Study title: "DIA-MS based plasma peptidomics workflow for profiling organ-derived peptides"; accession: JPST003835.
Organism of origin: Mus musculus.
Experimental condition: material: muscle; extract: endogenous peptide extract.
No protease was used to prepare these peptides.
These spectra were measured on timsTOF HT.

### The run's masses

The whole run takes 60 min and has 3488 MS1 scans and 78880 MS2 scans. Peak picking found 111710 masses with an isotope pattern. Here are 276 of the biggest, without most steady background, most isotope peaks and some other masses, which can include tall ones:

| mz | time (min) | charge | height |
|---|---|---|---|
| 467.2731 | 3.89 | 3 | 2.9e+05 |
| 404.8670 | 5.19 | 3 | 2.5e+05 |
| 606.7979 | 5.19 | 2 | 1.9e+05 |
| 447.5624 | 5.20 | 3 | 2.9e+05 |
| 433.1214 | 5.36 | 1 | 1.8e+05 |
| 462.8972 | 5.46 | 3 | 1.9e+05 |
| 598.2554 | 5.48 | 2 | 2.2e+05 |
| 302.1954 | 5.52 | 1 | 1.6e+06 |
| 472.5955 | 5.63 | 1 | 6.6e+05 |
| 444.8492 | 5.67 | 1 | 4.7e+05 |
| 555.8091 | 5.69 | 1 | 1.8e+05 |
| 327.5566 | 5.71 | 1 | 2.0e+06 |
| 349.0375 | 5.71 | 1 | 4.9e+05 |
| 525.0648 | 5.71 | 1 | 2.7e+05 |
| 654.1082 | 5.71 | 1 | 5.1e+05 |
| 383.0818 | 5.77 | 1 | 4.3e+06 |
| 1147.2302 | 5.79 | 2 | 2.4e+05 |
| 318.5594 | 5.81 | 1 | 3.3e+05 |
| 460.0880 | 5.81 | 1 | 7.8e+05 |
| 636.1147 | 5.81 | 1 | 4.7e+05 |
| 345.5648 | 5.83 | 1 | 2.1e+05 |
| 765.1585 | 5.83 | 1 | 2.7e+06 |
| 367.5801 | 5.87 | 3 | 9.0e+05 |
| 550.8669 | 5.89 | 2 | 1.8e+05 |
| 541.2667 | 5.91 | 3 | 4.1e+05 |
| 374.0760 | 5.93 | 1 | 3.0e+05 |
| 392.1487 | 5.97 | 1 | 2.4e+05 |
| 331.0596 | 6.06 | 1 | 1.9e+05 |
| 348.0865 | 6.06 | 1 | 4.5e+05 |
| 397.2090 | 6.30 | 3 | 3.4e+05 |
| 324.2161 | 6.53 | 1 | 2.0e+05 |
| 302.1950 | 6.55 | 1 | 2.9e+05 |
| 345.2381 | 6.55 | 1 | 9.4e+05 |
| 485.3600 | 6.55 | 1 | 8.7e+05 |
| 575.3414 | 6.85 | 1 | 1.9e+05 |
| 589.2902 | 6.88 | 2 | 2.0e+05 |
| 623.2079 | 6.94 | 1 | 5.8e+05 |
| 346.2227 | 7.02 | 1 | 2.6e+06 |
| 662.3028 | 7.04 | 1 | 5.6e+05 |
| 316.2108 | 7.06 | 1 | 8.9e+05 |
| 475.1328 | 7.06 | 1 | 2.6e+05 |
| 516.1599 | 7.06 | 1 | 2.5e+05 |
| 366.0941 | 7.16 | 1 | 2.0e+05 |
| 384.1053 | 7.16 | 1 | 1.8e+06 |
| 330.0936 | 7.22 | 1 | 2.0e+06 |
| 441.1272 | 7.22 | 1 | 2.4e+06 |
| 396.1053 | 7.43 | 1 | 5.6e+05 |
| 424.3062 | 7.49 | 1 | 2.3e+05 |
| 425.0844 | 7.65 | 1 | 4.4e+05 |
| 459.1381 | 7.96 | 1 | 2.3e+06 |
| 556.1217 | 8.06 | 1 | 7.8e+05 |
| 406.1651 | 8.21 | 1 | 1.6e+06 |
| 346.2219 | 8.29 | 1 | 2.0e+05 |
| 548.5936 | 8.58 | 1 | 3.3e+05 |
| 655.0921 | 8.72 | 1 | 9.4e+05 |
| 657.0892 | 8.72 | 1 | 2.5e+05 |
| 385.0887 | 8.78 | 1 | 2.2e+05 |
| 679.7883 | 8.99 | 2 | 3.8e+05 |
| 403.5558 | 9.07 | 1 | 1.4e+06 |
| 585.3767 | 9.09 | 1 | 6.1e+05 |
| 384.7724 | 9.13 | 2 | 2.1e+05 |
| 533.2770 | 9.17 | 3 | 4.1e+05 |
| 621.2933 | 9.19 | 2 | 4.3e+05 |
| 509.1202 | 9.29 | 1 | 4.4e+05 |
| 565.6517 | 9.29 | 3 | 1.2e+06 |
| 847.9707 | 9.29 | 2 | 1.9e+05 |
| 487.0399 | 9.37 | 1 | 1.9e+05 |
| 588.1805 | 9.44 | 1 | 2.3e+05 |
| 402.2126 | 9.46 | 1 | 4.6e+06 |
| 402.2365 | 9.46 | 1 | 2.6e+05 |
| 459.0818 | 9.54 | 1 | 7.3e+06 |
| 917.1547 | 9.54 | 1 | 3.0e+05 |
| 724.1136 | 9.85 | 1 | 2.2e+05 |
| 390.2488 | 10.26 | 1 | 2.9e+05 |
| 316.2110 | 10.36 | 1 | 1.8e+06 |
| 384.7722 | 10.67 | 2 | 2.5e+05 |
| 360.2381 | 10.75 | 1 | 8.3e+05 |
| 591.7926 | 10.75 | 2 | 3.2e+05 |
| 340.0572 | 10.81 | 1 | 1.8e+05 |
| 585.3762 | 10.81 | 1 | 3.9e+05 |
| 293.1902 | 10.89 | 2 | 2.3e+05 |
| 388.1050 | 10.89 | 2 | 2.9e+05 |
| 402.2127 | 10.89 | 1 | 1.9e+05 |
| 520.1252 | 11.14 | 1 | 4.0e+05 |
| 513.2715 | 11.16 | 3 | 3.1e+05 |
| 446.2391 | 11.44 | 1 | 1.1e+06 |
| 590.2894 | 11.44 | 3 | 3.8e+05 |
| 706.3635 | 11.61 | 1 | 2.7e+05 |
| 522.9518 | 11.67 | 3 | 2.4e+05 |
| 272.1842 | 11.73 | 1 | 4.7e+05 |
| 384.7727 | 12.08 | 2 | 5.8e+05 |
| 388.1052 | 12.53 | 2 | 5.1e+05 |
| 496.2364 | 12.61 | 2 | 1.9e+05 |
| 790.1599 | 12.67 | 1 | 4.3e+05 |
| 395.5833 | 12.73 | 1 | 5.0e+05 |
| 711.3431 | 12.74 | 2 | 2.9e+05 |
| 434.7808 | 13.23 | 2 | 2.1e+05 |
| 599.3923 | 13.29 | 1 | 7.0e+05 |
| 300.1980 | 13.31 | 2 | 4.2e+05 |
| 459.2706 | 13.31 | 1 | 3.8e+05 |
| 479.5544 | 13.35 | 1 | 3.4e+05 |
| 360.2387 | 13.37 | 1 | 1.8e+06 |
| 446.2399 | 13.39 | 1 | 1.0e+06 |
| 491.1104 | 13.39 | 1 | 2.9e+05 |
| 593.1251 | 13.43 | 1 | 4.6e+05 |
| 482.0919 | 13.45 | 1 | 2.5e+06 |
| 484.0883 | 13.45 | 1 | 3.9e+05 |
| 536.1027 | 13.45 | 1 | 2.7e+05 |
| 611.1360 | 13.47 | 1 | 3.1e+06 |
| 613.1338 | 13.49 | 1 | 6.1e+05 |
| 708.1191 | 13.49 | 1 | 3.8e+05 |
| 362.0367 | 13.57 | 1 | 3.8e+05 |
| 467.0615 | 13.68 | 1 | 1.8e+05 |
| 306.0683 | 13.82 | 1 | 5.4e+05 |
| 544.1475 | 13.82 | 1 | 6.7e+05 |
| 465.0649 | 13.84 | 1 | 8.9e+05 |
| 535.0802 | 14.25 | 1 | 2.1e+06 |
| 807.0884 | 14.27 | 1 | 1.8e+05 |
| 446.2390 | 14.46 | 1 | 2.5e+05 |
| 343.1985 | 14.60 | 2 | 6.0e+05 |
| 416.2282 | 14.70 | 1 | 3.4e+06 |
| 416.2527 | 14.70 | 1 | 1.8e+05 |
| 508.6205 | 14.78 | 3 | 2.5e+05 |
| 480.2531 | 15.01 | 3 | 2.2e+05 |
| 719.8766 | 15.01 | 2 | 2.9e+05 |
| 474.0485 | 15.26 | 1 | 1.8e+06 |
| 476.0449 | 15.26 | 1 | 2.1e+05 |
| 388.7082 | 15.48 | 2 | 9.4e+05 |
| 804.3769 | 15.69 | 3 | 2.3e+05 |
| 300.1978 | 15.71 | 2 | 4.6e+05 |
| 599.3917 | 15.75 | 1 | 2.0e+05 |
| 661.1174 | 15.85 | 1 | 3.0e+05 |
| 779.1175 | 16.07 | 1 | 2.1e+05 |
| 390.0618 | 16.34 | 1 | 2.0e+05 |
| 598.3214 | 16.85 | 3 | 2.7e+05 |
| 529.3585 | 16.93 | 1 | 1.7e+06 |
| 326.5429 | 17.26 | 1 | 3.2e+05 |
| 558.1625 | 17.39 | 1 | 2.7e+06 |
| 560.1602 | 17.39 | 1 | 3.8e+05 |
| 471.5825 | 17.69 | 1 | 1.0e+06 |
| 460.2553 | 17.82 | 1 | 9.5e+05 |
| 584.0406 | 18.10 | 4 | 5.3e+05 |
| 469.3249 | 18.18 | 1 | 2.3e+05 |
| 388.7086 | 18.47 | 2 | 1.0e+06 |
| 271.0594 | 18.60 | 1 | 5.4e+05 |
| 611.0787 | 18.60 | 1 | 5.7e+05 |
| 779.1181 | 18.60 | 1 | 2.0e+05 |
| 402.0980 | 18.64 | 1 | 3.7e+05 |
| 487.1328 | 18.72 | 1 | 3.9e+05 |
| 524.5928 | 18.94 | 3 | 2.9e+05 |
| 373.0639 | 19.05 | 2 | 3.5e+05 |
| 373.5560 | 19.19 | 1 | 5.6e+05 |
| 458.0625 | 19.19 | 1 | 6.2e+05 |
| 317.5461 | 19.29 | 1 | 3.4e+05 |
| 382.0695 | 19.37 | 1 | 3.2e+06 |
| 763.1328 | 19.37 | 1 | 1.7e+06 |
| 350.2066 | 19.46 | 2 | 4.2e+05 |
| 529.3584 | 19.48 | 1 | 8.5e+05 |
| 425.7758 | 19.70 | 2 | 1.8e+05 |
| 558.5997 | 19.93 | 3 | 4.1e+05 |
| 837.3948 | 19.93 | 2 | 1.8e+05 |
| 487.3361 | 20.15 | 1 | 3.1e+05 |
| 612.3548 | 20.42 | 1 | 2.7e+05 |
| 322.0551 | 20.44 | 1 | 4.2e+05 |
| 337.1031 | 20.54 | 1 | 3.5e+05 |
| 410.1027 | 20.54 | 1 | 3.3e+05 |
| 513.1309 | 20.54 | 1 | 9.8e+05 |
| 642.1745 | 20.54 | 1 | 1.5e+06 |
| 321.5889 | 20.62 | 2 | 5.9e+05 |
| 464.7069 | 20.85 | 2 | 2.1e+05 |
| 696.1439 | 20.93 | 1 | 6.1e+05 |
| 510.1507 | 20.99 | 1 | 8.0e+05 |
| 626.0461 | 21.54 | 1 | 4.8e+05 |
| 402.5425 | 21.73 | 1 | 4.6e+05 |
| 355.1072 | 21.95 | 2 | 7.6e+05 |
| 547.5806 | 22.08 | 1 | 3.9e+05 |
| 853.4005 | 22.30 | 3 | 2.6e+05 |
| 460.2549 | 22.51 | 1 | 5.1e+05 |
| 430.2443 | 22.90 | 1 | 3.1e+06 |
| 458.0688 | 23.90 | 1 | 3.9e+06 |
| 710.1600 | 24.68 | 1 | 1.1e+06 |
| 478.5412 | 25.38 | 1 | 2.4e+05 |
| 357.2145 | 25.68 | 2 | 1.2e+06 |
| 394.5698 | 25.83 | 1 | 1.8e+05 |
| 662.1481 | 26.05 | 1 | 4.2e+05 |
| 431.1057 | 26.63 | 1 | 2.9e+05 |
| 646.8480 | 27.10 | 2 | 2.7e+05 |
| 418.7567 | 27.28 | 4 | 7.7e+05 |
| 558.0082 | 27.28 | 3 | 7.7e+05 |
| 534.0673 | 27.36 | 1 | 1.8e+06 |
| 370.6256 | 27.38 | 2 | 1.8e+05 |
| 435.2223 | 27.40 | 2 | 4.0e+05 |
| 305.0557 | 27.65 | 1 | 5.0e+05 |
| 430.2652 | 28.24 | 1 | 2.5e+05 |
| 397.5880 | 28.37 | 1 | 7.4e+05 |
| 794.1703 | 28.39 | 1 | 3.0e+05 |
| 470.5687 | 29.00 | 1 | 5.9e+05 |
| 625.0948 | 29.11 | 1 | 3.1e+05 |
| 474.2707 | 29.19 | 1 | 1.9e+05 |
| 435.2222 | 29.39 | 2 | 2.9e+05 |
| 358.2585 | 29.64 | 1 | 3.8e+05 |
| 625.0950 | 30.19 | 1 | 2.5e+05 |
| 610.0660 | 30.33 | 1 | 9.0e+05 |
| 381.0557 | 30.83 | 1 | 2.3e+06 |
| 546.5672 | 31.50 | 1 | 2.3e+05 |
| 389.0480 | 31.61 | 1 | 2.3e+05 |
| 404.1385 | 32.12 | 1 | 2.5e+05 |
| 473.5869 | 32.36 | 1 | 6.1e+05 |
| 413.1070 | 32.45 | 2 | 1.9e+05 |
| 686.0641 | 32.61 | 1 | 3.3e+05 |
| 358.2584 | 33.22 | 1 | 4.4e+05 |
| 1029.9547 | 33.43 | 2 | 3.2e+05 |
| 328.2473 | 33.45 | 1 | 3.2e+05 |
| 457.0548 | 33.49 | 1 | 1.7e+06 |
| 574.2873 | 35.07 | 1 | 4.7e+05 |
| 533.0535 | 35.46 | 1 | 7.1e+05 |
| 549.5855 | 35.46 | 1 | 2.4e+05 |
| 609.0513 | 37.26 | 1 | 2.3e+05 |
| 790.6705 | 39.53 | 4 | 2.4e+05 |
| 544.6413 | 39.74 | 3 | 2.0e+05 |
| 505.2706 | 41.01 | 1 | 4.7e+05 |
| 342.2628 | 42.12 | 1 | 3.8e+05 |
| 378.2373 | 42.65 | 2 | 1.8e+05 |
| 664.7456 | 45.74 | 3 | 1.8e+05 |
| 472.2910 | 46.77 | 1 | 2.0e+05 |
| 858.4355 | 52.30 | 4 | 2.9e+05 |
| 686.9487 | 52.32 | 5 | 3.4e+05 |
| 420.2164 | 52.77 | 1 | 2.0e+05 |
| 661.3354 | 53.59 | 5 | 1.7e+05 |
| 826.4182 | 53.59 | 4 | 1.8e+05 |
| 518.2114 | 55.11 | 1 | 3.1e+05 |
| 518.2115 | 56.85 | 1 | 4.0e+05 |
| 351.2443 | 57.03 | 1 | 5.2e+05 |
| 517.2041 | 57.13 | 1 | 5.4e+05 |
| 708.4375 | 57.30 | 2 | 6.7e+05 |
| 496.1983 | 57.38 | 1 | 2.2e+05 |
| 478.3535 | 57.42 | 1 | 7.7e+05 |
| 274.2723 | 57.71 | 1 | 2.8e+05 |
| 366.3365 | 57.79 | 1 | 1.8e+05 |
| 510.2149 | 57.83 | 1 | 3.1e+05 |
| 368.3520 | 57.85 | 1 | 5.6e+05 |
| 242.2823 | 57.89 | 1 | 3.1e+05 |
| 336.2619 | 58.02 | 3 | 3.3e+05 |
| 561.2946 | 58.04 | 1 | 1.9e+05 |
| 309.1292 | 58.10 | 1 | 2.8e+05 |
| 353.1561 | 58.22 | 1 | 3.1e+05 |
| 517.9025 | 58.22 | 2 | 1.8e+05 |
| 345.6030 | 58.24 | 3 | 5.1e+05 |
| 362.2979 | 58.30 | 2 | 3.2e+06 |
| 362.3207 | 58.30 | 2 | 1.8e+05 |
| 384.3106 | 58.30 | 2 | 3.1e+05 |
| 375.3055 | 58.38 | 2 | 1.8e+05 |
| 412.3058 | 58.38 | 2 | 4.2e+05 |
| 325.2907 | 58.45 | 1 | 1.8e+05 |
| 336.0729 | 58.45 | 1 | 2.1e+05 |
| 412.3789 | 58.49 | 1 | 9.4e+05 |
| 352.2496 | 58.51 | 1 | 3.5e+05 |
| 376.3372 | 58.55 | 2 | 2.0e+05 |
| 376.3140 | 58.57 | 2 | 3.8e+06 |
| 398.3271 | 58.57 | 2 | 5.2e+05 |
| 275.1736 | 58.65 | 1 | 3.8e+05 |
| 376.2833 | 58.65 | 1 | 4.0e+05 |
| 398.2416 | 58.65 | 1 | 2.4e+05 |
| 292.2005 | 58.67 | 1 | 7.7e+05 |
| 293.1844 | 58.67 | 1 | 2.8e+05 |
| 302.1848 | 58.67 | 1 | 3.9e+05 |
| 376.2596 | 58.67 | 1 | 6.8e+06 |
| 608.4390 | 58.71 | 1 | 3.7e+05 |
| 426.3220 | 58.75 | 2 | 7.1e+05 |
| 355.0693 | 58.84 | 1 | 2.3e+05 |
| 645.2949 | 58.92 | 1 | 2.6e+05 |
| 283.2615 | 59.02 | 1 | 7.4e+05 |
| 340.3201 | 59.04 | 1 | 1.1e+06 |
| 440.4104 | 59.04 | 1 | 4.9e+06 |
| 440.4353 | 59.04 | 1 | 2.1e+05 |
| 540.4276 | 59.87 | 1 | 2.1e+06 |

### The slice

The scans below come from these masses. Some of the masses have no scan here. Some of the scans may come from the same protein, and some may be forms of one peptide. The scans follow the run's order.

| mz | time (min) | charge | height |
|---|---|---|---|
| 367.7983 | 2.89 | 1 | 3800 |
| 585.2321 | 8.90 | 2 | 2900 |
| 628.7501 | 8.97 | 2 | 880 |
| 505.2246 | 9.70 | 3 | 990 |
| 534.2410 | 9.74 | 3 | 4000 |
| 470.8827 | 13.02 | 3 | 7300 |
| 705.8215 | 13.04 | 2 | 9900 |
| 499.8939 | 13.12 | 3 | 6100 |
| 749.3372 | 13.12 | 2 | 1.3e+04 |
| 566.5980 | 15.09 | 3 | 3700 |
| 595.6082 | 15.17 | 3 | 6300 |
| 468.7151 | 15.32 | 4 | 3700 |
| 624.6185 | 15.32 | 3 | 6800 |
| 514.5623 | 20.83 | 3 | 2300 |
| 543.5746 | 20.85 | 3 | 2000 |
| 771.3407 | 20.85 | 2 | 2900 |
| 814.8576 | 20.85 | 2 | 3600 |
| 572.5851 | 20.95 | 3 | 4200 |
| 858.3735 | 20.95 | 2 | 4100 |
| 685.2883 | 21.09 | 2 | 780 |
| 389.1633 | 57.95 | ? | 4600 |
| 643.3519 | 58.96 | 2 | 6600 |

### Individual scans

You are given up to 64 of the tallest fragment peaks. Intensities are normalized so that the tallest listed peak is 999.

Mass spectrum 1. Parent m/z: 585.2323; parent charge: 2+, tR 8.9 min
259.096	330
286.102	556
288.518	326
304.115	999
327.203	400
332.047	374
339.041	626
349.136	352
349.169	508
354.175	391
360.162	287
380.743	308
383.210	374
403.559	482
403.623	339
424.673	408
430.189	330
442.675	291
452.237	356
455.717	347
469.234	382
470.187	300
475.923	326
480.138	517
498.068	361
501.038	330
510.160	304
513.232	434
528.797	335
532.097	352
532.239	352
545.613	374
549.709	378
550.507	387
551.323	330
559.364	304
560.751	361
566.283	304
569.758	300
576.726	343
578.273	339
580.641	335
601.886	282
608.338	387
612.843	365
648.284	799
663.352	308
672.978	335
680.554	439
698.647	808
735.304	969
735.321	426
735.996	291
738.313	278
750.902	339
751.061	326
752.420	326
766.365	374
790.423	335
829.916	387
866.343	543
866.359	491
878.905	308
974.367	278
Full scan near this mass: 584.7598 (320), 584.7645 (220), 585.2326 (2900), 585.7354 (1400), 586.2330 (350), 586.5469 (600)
Suggested sequence: SSEMSSSGGHFG
Chance of being right: 90%
Source protein: Seminal vesicle secretory protein 5 (Svs5, P30933)
Peak identities:
- 304.12: b3+
- 735.30: y8+
- 648.28: y7+
- 286.10: b3-H2O+
- 866.34: y9+
- 424.67: y9-H2O++
- 576.73: precursor-NH3++
- 360.16: y3+

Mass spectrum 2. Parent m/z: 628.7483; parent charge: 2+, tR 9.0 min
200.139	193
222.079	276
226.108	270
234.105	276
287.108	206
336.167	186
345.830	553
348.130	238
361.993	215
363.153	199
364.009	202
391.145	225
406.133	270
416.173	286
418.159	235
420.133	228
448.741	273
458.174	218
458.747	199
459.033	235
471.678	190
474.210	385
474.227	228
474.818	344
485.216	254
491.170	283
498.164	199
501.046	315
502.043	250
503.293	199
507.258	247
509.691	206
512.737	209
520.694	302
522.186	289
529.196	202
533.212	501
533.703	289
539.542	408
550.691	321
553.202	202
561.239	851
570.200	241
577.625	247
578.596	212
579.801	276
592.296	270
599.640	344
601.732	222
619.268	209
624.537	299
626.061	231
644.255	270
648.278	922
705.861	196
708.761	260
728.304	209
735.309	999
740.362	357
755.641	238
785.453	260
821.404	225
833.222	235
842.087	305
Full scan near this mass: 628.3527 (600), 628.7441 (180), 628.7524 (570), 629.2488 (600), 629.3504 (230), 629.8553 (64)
Compared with scan 1, this peptide measures about 87.03 Da heavier. Recurring here: that scan's y7+ and y8+. Shifted by that mass: scan 1's b3+ to 391.15 (b4+ here).
Suggested sequence: SSSEMSSSGGHFG
Chance of being right: 90%
Source protein: Seminal vesicle secretory protein 5 (Svs5, P30933)
Peak identities:
- 735.31: y8+
- 648.28: y7+
- 561.24: y6+
- 474.21: y5+
- 522.19: b5+
- 234.11: a3+
- 391.15: b4+
- 363.15: a4+

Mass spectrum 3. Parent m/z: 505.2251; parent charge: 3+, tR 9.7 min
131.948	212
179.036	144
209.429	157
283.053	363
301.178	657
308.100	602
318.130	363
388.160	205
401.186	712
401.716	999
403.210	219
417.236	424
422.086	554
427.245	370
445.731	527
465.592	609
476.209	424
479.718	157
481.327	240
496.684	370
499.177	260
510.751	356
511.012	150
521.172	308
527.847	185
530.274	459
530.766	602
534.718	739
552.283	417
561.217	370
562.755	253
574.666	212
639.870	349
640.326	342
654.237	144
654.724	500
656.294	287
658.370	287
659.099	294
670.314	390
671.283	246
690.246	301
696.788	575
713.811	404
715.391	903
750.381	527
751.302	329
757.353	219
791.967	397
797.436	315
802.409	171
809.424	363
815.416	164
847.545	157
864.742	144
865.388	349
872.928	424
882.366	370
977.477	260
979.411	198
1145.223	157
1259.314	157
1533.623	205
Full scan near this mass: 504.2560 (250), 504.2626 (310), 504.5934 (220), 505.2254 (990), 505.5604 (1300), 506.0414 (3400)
Suggested sequence: SSSEM[Oxidation]SSSGGHFGLK
Chance of being right: 90%
Source protein: Seminal vesicle secretory protein 5 (Svs5, P30933)
Peak identities:
- 401.72: y8++
- 715.39: y7+
- 301.18: y5++
- 561.22: b6-CH4SO+
- 658.37: y6+

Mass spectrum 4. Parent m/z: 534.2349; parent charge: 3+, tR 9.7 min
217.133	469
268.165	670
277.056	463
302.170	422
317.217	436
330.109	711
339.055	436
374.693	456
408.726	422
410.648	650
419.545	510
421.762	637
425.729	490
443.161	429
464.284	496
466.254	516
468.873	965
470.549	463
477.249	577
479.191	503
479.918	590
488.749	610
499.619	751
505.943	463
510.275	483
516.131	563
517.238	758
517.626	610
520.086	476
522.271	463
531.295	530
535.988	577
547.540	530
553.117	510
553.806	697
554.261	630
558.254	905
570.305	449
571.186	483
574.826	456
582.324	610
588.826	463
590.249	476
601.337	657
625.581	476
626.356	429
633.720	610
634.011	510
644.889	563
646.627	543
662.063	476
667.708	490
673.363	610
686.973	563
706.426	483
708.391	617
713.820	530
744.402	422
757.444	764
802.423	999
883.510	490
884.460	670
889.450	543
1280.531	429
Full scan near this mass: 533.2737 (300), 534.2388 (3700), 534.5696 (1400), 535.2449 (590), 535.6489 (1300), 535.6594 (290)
Suggested sequence: SSSSEM[Oxidation]SSSGGHFGLK
Chance of being right: 90%
Source protein: Seminal vesicle secretory protein 5 (Svs5, P30933)
Peak identities:
- 802.42: y8+
- 601.34: y5+
- 488.75: y10++
- 889.45: y9+
- 713.82: y14++
- 464.28: y4+
- 317.22: y3+

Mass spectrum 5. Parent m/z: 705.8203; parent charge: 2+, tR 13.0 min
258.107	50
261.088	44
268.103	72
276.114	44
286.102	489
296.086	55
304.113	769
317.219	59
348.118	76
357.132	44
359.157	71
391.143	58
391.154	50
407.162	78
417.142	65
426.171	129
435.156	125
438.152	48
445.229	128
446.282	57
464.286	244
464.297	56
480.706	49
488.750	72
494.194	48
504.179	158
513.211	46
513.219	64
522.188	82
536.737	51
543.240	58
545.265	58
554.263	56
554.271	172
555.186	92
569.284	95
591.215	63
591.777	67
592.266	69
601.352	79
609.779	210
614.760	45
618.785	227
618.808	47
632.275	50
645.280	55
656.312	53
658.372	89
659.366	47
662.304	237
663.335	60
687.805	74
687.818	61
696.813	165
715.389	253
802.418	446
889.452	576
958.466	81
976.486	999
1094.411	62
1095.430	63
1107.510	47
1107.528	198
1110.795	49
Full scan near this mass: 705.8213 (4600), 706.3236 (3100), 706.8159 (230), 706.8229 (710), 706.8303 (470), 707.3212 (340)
Compared with scan 1, the neutral mass is about 241.18 Da heavier. Shared peaks include scan 1's b3+. Shifted by that mass: scan 1's y3+ to 601.35 (y5+ here), y7+ to 889.45 (y9+ here), y8+ to 976.49 (y10+ here), y9+ to 1107.53 (y11+ here).
Suggested sequence: SSEMSSSGGHFGLK
Chance of being right: 99%
Source protein: Seminal vesicle secretory protein 5 (Svs5, P30933)
Peak identities:
- 976.49: y10+
- 304.11: b3+
- 889.45: y9+
- 286.10: b3-H2O+
- 802.42: y8+
- 715.39: y7+
- 464.29: y4+
- 662.30: y13++
- 618.79: y12++
- 609.78: y12-H2O++
- 1107.53: y11+
- 696.81: precursor-H2O++
- 504.18: b5-H2O+
- 445.23: y9++
- 435.16: b4+
- 658.37: y6+
- 522.19: b5+
- 958.47: y10-H2O+
- 601.35: y5+
- 407.16: a4+
- 488.75: y10++
- 417.14: b4-H2O+
- 591.22: b6-H2O+
- 1094.41: b11+
- 317.22: y3+
- 545.27: y11-H2O++
- 554.26: y11++
- 494.19: a5+
- 261.09: int(EM)
- 276.11: a3+

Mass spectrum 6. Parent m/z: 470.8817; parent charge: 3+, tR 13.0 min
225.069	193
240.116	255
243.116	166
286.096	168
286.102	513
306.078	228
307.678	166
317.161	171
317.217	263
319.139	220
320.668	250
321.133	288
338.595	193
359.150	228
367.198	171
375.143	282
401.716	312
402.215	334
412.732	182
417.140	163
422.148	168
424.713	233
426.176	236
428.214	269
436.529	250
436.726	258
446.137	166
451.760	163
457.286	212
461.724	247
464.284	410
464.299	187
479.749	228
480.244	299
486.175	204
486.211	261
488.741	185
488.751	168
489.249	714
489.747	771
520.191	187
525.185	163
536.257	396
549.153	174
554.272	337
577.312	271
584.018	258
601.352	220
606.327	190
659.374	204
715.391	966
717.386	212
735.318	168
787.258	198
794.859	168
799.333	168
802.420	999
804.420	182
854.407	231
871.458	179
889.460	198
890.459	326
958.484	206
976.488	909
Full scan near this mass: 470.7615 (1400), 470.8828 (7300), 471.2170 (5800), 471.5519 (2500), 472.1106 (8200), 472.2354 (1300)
The same neutral mass as scan 5, at another charge and at about the same time. Shared peaks include that scan's y4+, y5+, y7+, y8+, y9+, y10+, y10++ and y11++.
Suggested sequence: SSEMSSSGGHFGLK
Chance of being right: 99%
Source protein: Seminal vesicle secretory protein 5 (Svs5, P30933)
Peak identities:
- 802.42: y8+
- 715.39: y7+
- 976.49: y10+
- 286.10: b3-H2O+
- 464.28: y4+
- 554.27: y11++
- 401.72: y8++
- 317.22: y3+
- 479.75: y10-H2O++
- 601.35: y5+
- 958.48: y10-H2O+
- 889.46: y9+
- 488.74: y10++
- 871.46: y9-H2O+
- 417.14: b4-H2O+

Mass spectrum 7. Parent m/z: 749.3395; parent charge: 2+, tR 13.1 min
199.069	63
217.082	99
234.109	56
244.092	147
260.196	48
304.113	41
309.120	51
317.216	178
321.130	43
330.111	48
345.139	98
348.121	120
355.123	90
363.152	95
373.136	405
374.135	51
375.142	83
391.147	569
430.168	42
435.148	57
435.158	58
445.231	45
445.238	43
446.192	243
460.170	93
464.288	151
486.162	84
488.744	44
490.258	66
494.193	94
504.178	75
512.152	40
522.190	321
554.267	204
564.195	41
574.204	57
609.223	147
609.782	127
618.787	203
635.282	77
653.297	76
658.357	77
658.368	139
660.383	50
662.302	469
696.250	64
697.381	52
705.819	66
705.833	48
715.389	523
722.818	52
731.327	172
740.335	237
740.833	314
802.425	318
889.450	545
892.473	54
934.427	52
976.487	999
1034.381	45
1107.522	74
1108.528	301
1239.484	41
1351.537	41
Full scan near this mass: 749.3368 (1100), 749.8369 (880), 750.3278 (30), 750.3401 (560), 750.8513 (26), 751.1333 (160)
Relative to scan 5, this peptide measures about 87.04 Da heavier. Shared peaks include that scan's y9+, y9++, y10+, y10++, y11+, y11++, y12++ and y13++. Shifted by that mass: scan 5's b3+ to 391.15 (b4+ here), b4+ to 522.19 (b5+ here), b5+ to 609.22 (b6+ here).
Suggested sequence: SSSEMSSSGGHFGLK
Chance of being right: 99%
Source protein: Seminal vesicle secretory protein 5 (Svs5, P30933)
Peak identities:
- 976.49: y10+
- 391.15: b4+
- 889.45: y9+
- 715.39: y7+
- 662.30: y13++
- 373.14: b4-H2O+
- 522.19: b5+
- 802.43: y8+
- 740.83: precursor-NH3++
- 740.34: precursor-H2O++
- 554.27: y11++
- 618.79: y12++
- 317.22: y3+
- 464.29: y4+
- 244.09: b3-H2O+
- 609.22: b6+
- 658.37: y6+
- 609.78: y12-H2O++
- 348.12: int(SEM)
- 217.08: int(SE)
- 363.15: a4+
- 494.19: a5+
- 653.30: y13-H2O++
- 504.18: b5-H2O+
- 1107.52: y11+
- 705.82: y14++
- 696.25: b7+
- 435.16: int(SSEM)
- 234.11: a3+
- 260.20: y2+
- 330.11: int(SEM-H2O)
- 445.23: y9++
- 1034.38: b11+
- 488.74: y10++
- 1351.54: b14+
- 304.11: int(SSE)

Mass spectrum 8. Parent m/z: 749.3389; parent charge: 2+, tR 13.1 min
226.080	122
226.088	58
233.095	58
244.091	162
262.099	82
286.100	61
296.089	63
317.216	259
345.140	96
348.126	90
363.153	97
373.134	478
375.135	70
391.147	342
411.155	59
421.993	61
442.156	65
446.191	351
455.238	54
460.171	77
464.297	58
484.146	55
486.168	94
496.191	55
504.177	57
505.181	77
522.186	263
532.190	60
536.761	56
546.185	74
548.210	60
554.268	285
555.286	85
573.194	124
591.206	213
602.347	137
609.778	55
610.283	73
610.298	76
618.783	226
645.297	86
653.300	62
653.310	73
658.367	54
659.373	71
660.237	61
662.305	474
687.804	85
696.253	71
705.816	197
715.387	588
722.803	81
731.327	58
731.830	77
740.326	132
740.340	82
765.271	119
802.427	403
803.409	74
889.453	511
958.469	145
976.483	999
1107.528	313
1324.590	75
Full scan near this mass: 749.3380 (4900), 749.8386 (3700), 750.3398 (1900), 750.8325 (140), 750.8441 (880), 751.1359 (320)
The same precursor as scan 7 and at about the same time. Shared peaks include scan 7's y8+, y9+, y10+, y11+, y11++, y12++, y13++ and y14++.
Suggested sequence: SSSEMSSSGGHFGLK
Chance of being right: 99%
Source protein: Seminal vesicle secretory protein 5 (Svs5, P30933)
Peak identities:
- 976.48: y10+
- 715.39: y7+
- 889.45: y9+
- 373.13: b4-H2O+
- 662.31: y13++
- 802.43: y8+
- 391.15: b4+
- 1107.53: y11+
- 554.27: y11++
- 522.19: b5+
- 317.22: y3+
- 618.78: y12++
- 591.21: b6-H2O+
- 705.82: y14++
- 244.09: b3-H2O+
- 958.47: y10-H2O+
- 740.33: precursor-H2O++
- 765.27: b8-H2O+
- 363.15: a4+
- 262.10: b3+
- 610.28: y12-NH3++
- 696.25: b7+
- 653.30: y13-H2O++
- 504.18: b5-H2O+
- 609.78: y12-H2O++
- 455.24: int(HFGL)
- 658.37: y6+

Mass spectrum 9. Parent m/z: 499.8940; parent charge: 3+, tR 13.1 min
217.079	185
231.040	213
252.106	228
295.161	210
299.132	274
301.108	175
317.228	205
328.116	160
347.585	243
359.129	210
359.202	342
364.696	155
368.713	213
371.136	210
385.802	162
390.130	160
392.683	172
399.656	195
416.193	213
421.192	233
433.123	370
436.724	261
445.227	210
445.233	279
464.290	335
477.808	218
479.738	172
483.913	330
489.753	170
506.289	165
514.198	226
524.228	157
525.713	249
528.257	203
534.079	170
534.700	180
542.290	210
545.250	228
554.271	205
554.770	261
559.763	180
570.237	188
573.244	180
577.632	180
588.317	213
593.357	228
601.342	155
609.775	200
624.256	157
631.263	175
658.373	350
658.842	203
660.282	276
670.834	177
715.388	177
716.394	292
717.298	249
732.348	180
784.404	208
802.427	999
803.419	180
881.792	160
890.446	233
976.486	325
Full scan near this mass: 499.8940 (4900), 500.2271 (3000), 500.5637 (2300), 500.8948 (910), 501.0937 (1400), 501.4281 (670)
Same neutral mass as scan 8, at another charge and at about the same time. The peaks in common include scan 8's y6+, y7+, y8+, y10+ and y11++.
Suggested sequence: SSSEMSSSGGHFGLK
Chance of being right: 99%
Source protein: Seminal vesicle secretory protein 5 (Svs5, P30933)
Peak identities:
- 802.43: y8+
- 658.37: y6+
- 464.29: y4+
- 976.49: y10+
- 445.23: y9++
- 436.72: y9-NH3++
- 554.77: y11++ isotope
- 554.27: y11++
- 715.39: y7+

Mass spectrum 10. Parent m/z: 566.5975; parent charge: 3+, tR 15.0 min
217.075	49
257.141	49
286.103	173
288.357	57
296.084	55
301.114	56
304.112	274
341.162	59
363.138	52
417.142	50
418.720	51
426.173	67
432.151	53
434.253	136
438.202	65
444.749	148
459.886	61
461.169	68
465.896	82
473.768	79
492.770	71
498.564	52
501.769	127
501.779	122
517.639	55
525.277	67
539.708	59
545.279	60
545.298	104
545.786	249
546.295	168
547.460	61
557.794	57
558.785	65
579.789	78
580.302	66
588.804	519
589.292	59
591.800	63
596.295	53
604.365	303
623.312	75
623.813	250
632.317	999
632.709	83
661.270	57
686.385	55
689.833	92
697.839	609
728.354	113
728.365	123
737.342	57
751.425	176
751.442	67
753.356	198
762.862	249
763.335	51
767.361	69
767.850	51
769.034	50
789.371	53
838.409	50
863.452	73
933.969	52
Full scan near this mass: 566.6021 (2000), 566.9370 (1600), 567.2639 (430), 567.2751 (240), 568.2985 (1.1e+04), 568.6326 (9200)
Against scan 5, the neutral mass is about 287.14 Da heavier. Recurring here: that scan's b3+. Shifted by that mass, divided by the ion's charge: scan 5's y3+ to 604.37 (y5+ here), y4+ to 751.43 (y6+ here), y9++ to 588.80 (y11++ here), y10++ to 632.32 (y12++ here), y11++ to 697.84 (y13++ here).
Suggested sequence: SSEMSSSGGHFGLKMR
Chance of being right: 99%
Source protein: Seminal vesicle secretory protein 5 (Svs5, P30933)
Peak identities:
- 632.32: y12++
- 697.84: y13++
- 588.80: y11++
- 604.37: y5+
- 304.11: b3+
- 623.81: y12-NH3++
- 753.36: y14-H2O++
- 751.43: y6+
- 286.10: b3-H2O+
- 444.75: y7++
- 434.25: y3+
- 501.77: y9++
- 579.79: y11-H2O++
- 623.31: y12-H2O++
- 545.28: y10++
- 417.14: b4-H2O+

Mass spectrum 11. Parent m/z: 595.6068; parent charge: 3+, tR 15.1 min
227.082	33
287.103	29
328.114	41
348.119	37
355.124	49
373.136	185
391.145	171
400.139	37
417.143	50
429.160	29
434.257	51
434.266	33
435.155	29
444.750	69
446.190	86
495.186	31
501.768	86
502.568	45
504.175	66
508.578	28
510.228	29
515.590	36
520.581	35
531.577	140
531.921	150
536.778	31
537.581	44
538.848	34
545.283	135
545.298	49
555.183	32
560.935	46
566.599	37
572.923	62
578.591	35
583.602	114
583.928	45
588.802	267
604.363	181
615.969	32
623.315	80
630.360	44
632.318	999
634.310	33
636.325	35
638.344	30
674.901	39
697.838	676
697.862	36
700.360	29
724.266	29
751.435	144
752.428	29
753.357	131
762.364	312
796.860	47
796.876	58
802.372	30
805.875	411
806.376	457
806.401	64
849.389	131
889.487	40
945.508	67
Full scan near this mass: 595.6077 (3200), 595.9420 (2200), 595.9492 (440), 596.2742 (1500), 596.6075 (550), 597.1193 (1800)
Relative to scan 10, the neutral mass is about 87.03 Da heavier. The peaks in common include scan 10's y5+, y6+, y7++, y9++, y10++, y11++, y12++ and y13++. Shifted by that mass: scan 10's b3+ to 391.15 (b4+ here).
Suggested sequence: SSSEMSSSGGHFGLKMR
Chance of being right: 99%
Source protein: Seminal vesicle secretory protein 5 (Svs5, P30933)
Peak identities:
- 632.32: y12++
- 697.84: y13++
- 806.38: y15++ isotope
- 805.88: y15++
- 762.36: y14++
- 588.80: y11++
- 373.14: b4-H2O+
- 604.36: y5+
- 391.15: b4+
- 751.44: y6+
- 545.28: y10++
- 753.36: y14-H2O++
- 849.39: y16++
- 501.77: y9++
- 623.32: y12-H2O++
- 444.75: y7++
- 945.51: y8+
- 504.18: b5-H2O+
- 796.88: y15-H2O++
- 434.26: y3+
- 796.86: b16-H2O++
- 566.60: y16+++
- 536.78: y10-NH3++
- 435.16: int(SSEM)
- 508.58: y14+++

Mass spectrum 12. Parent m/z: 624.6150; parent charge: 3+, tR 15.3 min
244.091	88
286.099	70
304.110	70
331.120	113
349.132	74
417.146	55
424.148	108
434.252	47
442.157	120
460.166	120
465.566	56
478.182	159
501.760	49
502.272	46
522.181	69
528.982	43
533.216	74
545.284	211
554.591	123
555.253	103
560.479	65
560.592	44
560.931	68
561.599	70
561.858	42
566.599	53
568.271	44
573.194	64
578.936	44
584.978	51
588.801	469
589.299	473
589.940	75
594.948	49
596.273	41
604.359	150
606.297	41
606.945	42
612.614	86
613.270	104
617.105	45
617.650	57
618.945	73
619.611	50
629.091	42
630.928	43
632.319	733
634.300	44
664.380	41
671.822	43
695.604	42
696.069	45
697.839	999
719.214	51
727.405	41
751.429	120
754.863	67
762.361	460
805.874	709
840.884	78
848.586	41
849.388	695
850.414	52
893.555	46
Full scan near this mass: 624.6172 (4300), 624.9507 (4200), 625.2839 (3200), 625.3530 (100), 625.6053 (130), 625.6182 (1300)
Relative to scan 11, the neutral mass is about 87.02 Da heavier. Shared peaks include scan 11's y10++, y11++, y12++, y13++, y14++, y15++, y16++ and y16+++.
Suggested sequence: SSSSEMSSSGGHFGLKMR
Chance of being right: 99%
Source protein: Seminal vesicle secretory protein 5 (Svs5, P30933)
Peak identities:
- 697.84: y13++
- 632.32: y12++
- 805.87: y15++
- 849.39: y16++
- 589.30: y11++ isotope
- 588.80: y11++
- 762.36: y14++
- 545.28: y10++
- 478.18: b5+
- 604.36: y5+
- 460.17: b5-H2O+
- 751.43: y6+
- 331.12: b4-H2O+
- 244.09: b3-H2O+
- 840.88: y16-NH3++
- 349.13: b4+
- 618.95: precursor-NH3+++
- 566.60: y16+++
- 501.76: y9++
- 434.25: y3+

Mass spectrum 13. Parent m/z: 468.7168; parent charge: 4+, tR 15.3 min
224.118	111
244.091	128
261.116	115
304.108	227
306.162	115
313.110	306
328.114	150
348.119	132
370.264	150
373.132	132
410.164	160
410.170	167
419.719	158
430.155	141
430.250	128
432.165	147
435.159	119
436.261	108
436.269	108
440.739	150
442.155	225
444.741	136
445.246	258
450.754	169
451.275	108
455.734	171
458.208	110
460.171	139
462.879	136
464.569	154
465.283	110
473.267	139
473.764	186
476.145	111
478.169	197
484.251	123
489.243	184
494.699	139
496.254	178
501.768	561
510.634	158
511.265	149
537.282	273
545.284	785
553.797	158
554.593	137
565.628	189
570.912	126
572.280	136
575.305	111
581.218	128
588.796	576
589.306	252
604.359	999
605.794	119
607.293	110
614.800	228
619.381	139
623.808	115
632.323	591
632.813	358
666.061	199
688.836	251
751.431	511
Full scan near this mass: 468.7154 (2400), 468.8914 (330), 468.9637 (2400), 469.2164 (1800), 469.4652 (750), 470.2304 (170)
The same neutral mass as scan 12, at another charge and at about the same time. The peaks in common include that scan's y5+, y6+, y9++, y10++, y11++ and y12++.
Suggested sequence: SSSSEMSSSGGHFGLKMR
Chance of being right: 99%
Source protein: Seminal vesicle secretory protein 5 (Svs5, P30933)
Peak identities:
- 604.36: y5+
- 545.28: y10++
- 632.32: y12++
- 588.80: y11++
- 501.77: y9++
- 751.43: y6+
- 688.84: y13-H2O++
- 478.17: b5+
- 460.17: b5-H2O+
- 473.27: y8++
- 444.74: y7++
- 348.12: int(SEM)
- 244.09: b3-H2O+
- 430.25: int(GLKM)
- 306.16: y2+
- 623.81: y12-NH3++

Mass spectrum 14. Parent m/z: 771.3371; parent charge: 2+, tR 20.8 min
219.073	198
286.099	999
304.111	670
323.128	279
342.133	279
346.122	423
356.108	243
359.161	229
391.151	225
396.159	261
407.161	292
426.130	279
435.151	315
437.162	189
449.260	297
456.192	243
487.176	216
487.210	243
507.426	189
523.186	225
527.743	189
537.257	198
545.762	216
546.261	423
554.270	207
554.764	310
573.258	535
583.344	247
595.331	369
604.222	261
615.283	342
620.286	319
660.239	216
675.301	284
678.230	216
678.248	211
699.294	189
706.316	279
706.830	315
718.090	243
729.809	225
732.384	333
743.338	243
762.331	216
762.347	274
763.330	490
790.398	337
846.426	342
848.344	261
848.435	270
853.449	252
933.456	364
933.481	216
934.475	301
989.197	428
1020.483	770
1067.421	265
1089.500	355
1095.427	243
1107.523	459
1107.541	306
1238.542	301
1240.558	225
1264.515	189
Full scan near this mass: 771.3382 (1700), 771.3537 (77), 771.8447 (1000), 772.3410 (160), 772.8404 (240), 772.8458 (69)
Relative to scan 5, this peptide measures about 131.03 Da heavier. Recurring here: that scan's b3+ and b4+. Shifted by that mass: scan 5's y4+ to 595.33 (y5+ here), y5+ to 732.38 (y6+ here), y7+ to 846.43 (y8+ here), y8+ to 933.46 (y9+ here), y9+ to 1020.48 (y10+ here).
Suggested sequence: SSEMSSSGGHFGLKM
Chance of being right: 99%
Source protein: Seminal vesicle secretory protein 5 (Svs5, P30933)
Peak identities:
- 286.10: b3-H2O+
- 1020.48: y10+
- 304.11: b3+
- 1107.52: y11+
- 595.33: y5+
- 933.46: y9+
- 1089.50: y11-H2O+
- 846.43: y8+
- 732.38: y6+
- 435.15: b4+
- 1238.54: y12+
- 675.30: y13-H2O++
- 545.76: y11-NH3++
- 762.33: precursor-H2O++
- 678.25: b7-H2O+
- 554.27: y11++
- 1264.52: b13+

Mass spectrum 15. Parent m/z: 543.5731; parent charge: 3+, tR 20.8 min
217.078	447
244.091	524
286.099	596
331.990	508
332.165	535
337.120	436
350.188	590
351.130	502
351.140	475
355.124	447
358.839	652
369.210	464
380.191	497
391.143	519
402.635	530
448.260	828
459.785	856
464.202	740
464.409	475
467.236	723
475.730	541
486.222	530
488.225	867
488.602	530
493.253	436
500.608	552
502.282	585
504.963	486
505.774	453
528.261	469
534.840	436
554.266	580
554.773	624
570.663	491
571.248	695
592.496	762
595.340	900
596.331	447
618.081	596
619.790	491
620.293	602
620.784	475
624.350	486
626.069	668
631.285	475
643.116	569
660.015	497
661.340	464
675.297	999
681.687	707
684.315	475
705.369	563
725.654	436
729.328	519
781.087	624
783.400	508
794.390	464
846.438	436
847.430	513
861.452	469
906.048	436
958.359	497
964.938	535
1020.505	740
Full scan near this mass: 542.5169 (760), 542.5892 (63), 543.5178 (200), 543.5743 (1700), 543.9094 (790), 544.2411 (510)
Compared with scan 14, the neutral mass is about 87.04 Da heavier. The peaks in common include that scan's y8+, y10+ and y11++. Moved by the same mass: scan 14's b3+ to 391.14 (b4+ here).
Suggested sequence: SSSEMSSSGGHFGLKM
Chance of being right: 90%
Source protein: Seminal vesicle secretory protein 5 (Svs5, P30933)
Peak identities:
- 675.30: y13-H2O++
- 448.26: y4+
- 1020.51: y10+
- 467.24: y9++
- 554.77: y11++ isotope
- 620.29: y12++ isotope
- 554.27: y11++
- 244.09: b3-H2O+
- 391.14: b4+
- 619.79: y12++
- 684.32: y13++
- 846.44: y8+

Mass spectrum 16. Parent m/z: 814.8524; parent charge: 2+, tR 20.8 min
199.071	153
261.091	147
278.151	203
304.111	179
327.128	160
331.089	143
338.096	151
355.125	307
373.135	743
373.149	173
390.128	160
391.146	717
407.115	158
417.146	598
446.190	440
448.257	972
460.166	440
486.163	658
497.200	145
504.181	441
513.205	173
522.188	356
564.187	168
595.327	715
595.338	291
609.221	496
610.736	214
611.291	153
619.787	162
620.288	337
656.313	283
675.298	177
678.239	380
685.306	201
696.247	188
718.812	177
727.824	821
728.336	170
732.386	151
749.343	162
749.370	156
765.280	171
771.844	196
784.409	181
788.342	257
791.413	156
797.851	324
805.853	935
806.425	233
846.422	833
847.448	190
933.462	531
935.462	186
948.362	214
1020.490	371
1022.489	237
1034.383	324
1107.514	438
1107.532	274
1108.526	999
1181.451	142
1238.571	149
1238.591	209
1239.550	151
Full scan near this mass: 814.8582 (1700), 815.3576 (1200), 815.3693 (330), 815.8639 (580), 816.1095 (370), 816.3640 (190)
The same neutral mass as scan 15, in a different charge state and at about the same time. Shared peaks include scan 15's b4+, y4+, y8+, y10+ and y12++.
Suggested sequence: SSSEMSSSGGHFGLKM
Chance of being right: 99%
Source protein: Seminal vesicle secretory protein 5 (Svs5, P30933)
Peak identities:
- 448.26: y4+
- 805.85: precursor-H2O++
- 846.42: y8+
- 727.82: y14++
- 373.14: b4-H2O+
- 391.15: b4+
- 595.33: y5+
- 933.46: y9+
- 609.22: b6+
- 504.18: b5-H2O+
- 678.24: b7-H2O+
- 1020.49: y10+
- 522.19: b5+
- 1034.38: b11+
- 1107.53: y11+
- 610.74: b13-H2O++
- 278.15: y2+
- 696.25: b7+
- 675.30: y13-H2O++
- 718.81: y14-H2O++
- 765.28: b8-H2O+
- 619.79: y12++
- 732.39: y6+
- 1238.57: y12+
- 261.09: int(EM)
- 1181.45: b12+

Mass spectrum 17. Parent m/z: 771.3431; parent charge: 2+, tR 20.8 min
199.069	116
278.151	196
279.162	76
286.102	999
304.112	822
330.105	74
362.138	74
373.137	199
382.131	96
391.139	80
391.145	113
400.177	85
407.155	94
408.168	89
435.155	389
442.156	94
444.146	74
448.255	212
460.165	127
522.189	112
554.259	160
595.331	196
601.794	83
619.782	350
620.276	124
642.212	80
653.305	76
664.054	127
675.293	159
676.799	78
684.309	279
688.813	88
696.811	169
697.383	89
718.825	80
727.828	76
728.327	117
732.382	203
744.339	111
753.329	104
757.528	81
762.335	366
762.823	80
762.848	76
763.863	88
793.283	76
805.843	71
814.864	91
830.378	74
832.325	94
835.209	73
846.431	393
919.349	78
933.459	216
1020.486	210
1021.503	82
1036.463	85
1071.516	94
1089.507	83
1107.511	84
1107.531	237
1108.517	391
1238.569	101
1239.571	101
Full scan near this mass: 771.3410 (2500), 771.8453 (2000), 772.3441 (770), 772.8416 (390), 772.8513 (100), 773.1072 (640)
Same precursor as scan 14 and at about the same time. Recurring here: that scan's y5+, y6+, y8+, y9+, y10+, y11+, y11++ and y12+.
Suggested sequence: SSEMSSSGGHFGLKM
Chance of being right: 99%
Source protein: Seminal vesicle secretory protein 5 (Svs5, P30933)
Peak identities:
- 286.10: b3-H2O+
- 304.11: b3+
- 846.43: y8+
- 435.16: b4+
- 762.34: precursor-H2O++
- 619.78: y12++
- 684.31: y13++
- 1107.53: y11+
- 933.46: y9+
- 448.26: y4+
- 1020.49: y10+
- 732.38: y6+
- 278.15: y2+
- 595.33: y5+
- 696.81: b14++
- 554.26: y11++
- 675.29: y13-H2O++
- 728.33: y14++ isotope
- 522.19: b5+
- 1238.57: y12+
- 1239.57: y12+ isotope
- 1089.51: y11-H2O+
- 718.83: y14-H2O++
- 762.82: precursor-NH3++
- 727.83: y14++

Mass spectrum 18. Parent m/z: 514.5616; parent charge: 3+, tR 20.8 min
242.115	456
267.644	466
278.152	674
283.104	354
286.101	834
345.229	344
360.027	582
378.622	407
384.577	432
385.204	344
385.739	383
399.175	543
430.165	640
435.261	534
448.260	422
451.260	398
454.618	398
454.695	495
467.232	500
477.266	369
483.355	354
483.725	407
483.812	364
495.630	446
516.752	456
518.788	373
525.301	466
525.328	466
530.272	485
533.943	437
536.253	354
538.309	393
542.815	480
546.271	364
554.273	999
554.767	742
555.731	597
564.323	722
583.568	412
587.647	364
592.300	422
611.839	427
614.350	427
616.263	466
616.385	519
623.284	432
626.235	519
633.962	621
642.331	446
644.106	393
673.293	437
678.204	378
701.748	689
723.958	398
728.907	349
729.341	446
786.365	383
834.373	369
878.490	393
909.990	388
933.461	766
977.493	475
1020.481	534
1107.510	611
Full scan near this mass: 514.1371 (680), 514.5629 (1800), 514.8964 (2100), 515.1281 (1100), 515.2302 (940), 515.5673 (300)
The same neutral mass as scan 14, in a different charge state and at about the same time. Shared peaks include that scan's y9+, y10+, y11+ and y11++.
Suggested sequence: SSEMSSSGGHFGLKM
Chance of being right: 90%
Source protein: Seminal vesicle secretory protein 5 (Svs5, P30933)
Peak identities:
- 554.27: y11++
- 286.10: b3-H2O+
- 933.46: y9+
- 278.15: y2+
- 1107.51: y11+
- 1020.48: y10+
- 467.23: y9++
- 448.26: y4+

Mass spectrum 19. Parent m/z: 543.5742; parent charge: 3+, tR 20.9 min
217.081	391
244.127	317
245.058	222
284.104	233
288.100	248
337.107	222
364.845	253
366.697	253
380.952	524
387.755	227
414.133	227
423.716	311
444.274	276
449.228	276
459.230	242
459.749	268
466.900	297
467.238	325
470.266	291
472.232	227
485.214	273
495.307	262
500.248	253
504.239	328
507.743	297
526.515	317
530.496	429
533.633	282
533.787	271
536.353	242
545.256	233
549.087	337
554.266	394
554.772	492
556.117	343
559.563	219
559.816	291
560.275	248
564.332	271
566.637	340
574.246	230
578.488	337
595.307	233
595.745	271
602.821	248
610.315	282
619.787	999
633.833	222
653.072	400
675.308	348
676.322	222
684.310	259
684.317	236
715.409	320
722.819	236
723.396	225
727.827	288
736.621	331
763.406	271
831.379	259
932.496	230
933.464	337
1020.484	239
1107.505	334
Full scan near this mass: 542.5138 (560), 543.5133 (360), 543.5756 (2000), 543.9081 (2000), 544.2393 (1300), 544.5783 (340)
Same precursor as scan 15 and at about the same time. The peaks in common include that scan's y9++, y10+, y11++, y12++ and y13++.
Suggested sequence: SSSEMSSSGGHFGLKM
Chance of being right: 99%
Source protein: Seminal vesicle secretory protein 5 (Svs5, P30933)
Peak identities:
- 619.79: y12++
- 554.77: y11++ isotope
- 554.27: y11++
- 675.31: y13-H2O++
- 933.46: y9+
- 467.24: y9++
- 423.72: y8++
- 727.83: y14++
- 684.31: y13++
- 366.70: y6++
- 1020.48: y10+
- 545.26: y11-H2O++

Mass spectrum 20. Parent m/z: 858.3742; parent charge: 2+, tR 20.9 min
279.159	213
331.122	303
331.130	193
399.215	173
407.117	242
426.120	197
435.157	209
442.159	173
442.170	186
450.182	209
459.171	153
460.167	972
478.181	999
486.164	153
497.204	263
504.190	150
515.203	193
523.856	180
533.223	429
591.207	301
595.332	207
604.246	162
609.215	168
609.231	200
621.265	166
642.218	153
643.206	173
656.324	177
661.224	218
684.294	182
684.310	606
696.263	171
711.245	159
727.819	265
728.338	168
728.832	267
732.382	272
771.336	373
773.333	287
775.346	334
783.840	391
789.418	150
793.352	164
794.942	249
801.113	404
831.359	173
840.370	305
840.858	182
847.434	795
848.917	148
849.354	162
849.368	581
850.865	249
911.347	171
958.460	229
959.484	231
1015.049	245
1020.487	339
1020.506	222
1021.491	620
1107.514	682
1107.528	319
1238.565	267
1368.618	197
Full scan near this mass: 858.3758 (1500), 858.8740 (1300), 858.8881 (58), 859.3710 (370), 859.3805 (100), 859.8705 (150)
Compared with scan 19, the neutral mass is about 87.03 Da heavier. Recurring here: scan 19's y10+, y13++ and y14++.
Suggested sequence: SSSSEMSSSGGHFGLKM
Chance of being right: 99%
Source protein: Seminal vesicle secretory protein 5 (Svs5, P30933)
Peak identities:
- 478.18: b5+
- 460.17: b5-H2O+
- 684.31: y13++
- 849.37: precursor-H2O++
- 783.84: b16++
- 771.34: y15++
- 1020.49: y10+
- 775.35: b16-NH3++
- 1107.53: y11+
- 331.12: b4-H2O+
- 591.21: b6-H2O+
- 732.38: y6+
- 1238.57: y12+
- 727.82: y14++
- 435.16: int(SSEM)
- 450.18: a5+
- 595.33: y5+
- 696.26: b7+
- 609.22: b6+
- 789.42: y7+

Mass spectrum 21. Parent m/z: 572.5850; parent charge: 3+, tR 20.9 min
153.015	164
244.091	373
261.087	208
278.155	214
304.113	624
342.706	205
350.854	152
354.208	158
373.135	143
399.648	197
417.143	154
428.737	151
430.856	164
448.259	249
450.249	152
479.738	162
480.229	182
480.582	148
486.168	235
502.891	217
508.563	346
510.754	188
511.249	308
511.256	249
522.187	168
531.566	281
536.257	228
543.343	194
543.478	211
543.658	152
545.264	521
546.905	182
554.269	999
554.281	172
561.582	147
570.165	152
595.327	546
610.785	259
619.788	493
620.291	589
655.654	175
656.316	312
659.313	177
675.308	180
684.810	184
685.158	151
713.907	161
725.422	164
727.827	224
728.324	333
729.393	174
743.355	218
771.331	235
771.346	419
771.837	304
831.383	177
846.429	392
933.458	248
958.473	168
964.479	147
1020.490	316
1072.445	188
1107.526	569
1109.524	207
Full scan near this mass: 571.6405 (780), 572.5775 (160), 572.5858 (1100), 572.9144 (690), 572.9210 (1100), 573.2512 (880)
The same neutral mass as scan 20, in a different charge state and at about the same time. Recurring here: scan 20's y5+, y10+, y11+, y14++ and y15++.
Suggested sequence: SSSSEMSSSGGHFGLKM
Chance of being right: 99%
Source protein: Seminal vesicle secretory protein 5 (Svs5, P30933)
Peak identities:
- 554.27: y11++
- 304.11: int(SSE)
- 620.29: y12++ isotope
- 1107.53: y11+
- 595.33: y5+
- 545.26: y11-H2O++
- 619.79: y12++
- 771.35: y15++
- 846.43: y8+
- 244.09: b3-H2O+
- 728.32: y14++ isotope
- 1020.49: y10+
- 610.79: y12-H2O++
- 448.26: y4+
- 933.46: y9+
- 727.83: y14++
- 278.16: y2+
- 510.75: y10++
- 675.31: y13-H2O++

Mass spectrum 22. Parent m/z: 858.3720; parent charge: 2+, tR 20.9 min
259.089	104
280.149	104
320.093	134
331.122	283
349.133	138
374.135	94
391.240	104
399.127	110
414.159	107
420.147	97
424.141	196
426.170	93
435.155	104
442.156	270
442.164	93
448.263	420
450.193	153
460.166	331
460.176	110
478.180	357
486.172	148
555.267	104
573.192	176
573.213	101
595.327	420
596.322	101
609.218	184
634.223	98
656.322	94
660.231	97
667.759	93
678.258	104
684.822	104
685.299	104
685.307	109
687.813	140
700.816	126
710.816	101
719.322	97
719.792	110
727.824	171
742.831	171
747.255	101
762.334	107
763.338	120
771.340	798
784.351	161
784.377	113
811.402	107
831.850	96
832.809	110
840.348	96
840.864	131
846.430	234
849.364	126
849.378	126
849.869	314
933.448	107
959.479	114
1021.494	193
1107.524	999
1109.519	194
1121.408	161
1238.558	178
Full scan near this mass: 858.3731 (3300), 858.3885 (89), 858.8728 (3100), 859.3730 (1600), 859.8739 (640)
Same neutral mass as scan 21, at another charge and at about the same time. The peaks in common include scan 21's y4+, y5+, y8+, y9+, y11+, y14++ and y15++.
Suggested sequence: SSSSEMSSSGGHFGLKM
Chance of being right: 99%
Source protein: Seminal vesicle secretory protein 5 (Svs5, P30933)
Peak identities:
- 1107.52: y11+
- 771.34: y15++
- 448.26: y4+
- 595.33: y5+
- 478.18: b5+
- 460.17: b5-H2O+
- 849.87: precursor-NH3++
- 331.12: b4-H2O+
- 846.43: y8+
- 609.22: b6+
- 1238.56: y12+
- 727.82: y14++
- 1121.41: b12+
- 349.13: b4+
- 849.36: precursor-H2O++
- 719.79: b15++
- 762.33: y15-H2O++
- 933.45: y9+
- 391.24: y3+
- 435.16: int(SSEM)
- 719.32: y14-NH3++

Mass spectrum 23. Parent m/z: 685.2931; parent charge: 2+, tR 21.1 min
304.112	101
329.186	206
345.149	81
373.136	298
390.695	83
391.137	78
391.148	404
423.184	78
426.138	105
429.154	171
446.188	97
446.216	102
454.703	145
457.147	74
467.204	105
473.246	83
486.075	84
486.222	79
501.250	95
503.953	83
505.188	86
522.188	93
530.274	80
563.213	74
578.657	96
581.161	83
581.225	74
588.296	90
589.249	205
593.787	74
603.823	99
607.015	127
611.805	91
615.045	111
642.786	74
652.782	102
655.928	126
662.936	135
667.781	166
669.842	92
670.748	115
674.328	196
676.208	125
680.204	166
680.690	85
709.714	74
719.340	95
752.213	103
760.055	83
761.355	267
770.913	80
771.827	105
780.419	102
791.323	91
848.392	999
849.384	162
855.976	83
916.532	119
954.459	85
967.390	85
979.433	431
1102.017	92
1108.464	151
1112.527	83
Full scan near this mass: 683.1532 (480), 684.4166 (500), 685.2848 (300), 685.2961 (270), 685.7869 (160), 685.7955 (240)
Compared with scan 2, this peptide measures about 113.09 Da heavier. The peaks in common include scan 2's b4+ and b5+. Shifted by that mass: scan 2's y6+ to 674.33 (y7+ here), y7+ to 761.36 (y8+ here), y8+ to 848.39 (y9+ here).
Suggested sequence: SSSEMSSSGGHFGL
Chance of being right: 99%
Source protein: Seminal vesicle secretory protein 5 (Svs5, P30933)
Peak identities:
- 848.39: y9+
- 979.43: y10+
- 391.15: b4+
- 373.14: b4-H2O+
- 761.36: y8+
- 589.25: y12-H2O++
- 674.33: y7+
- 522.19: b5+
- 530.27: y5+

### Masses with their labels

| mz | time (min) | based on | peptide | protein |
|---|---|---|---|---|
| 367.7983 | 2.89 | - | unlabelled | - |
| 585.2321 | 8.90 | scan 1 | SSEMSSSGGHFG | Svs5 |
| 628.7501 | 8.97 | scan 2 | SSSEMSSSGGHFG | Svs5 |
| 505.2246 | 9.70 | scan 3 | SSSEM[Oxidation]SSSGGHFGLK | Svs5 |
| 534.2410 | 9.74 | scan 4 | SSSSEM[Oxidation]SSSGGHFGLK | Svs5 |
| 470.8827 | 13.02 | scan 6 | SSEMSSSGGHFGLK | Svs5 |
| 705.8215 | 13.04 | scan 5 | SSEMSSSGGHFGLK | Svs5 |
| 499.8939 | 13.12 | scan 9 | SSSEMSSSGGHFGLK | Svs5 |
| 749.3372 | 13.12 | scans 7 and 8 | SSSEMSSSGGHFGLK | Svs5 |
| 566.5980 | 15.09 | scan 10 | SSEMSSSGGHFGLKMR | Svs5 |
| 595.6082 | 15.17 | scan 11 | SSSEMSSSGGHFGLKMR | Svs5 |
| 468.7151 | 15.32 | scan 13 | SSSSEMSSSGGHFGLKMR | Svs5 |
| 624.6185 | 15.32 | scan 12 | SSSSEMSSSGGHFGLKMR | Svs5 |
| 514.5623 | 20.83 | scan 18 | SSEMSSSGGHFGLKM | Svs5 |
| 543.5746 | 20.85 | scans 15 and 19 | SSSEMSSSGGHFGLKM | Svs5 |
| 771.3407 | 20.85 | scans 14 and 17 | SSEMSSSGGHFGLKM | Svs5 |
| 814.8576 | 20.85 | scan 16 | SSSEMSSSGGHFGLKM | Svs5 |
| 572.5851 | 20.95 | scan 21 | SSSSEMSSSGGHFGLKM | Svs5 |
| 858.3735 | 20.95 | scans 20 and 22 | SSSSEMSSSGGHFGLKM | Svs5 |
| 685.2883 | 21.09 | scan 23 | SSSEMSSSGGHFGL | Svs5 |
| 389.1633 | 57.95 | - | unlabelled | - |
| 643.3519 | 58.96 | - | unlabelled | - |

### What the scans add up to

- Scans 1, 2, 3, 4, 5, 6, 7, 8, 9, 10, 11, 12, 13, 14, 15, 16, 17, 18, 19, 20, 21, 22 and 23: 12 peptides of Seminal vesicle secretory protein 5 (Svs5, P30933). These scans cover residues 84-101 of its 122 residues.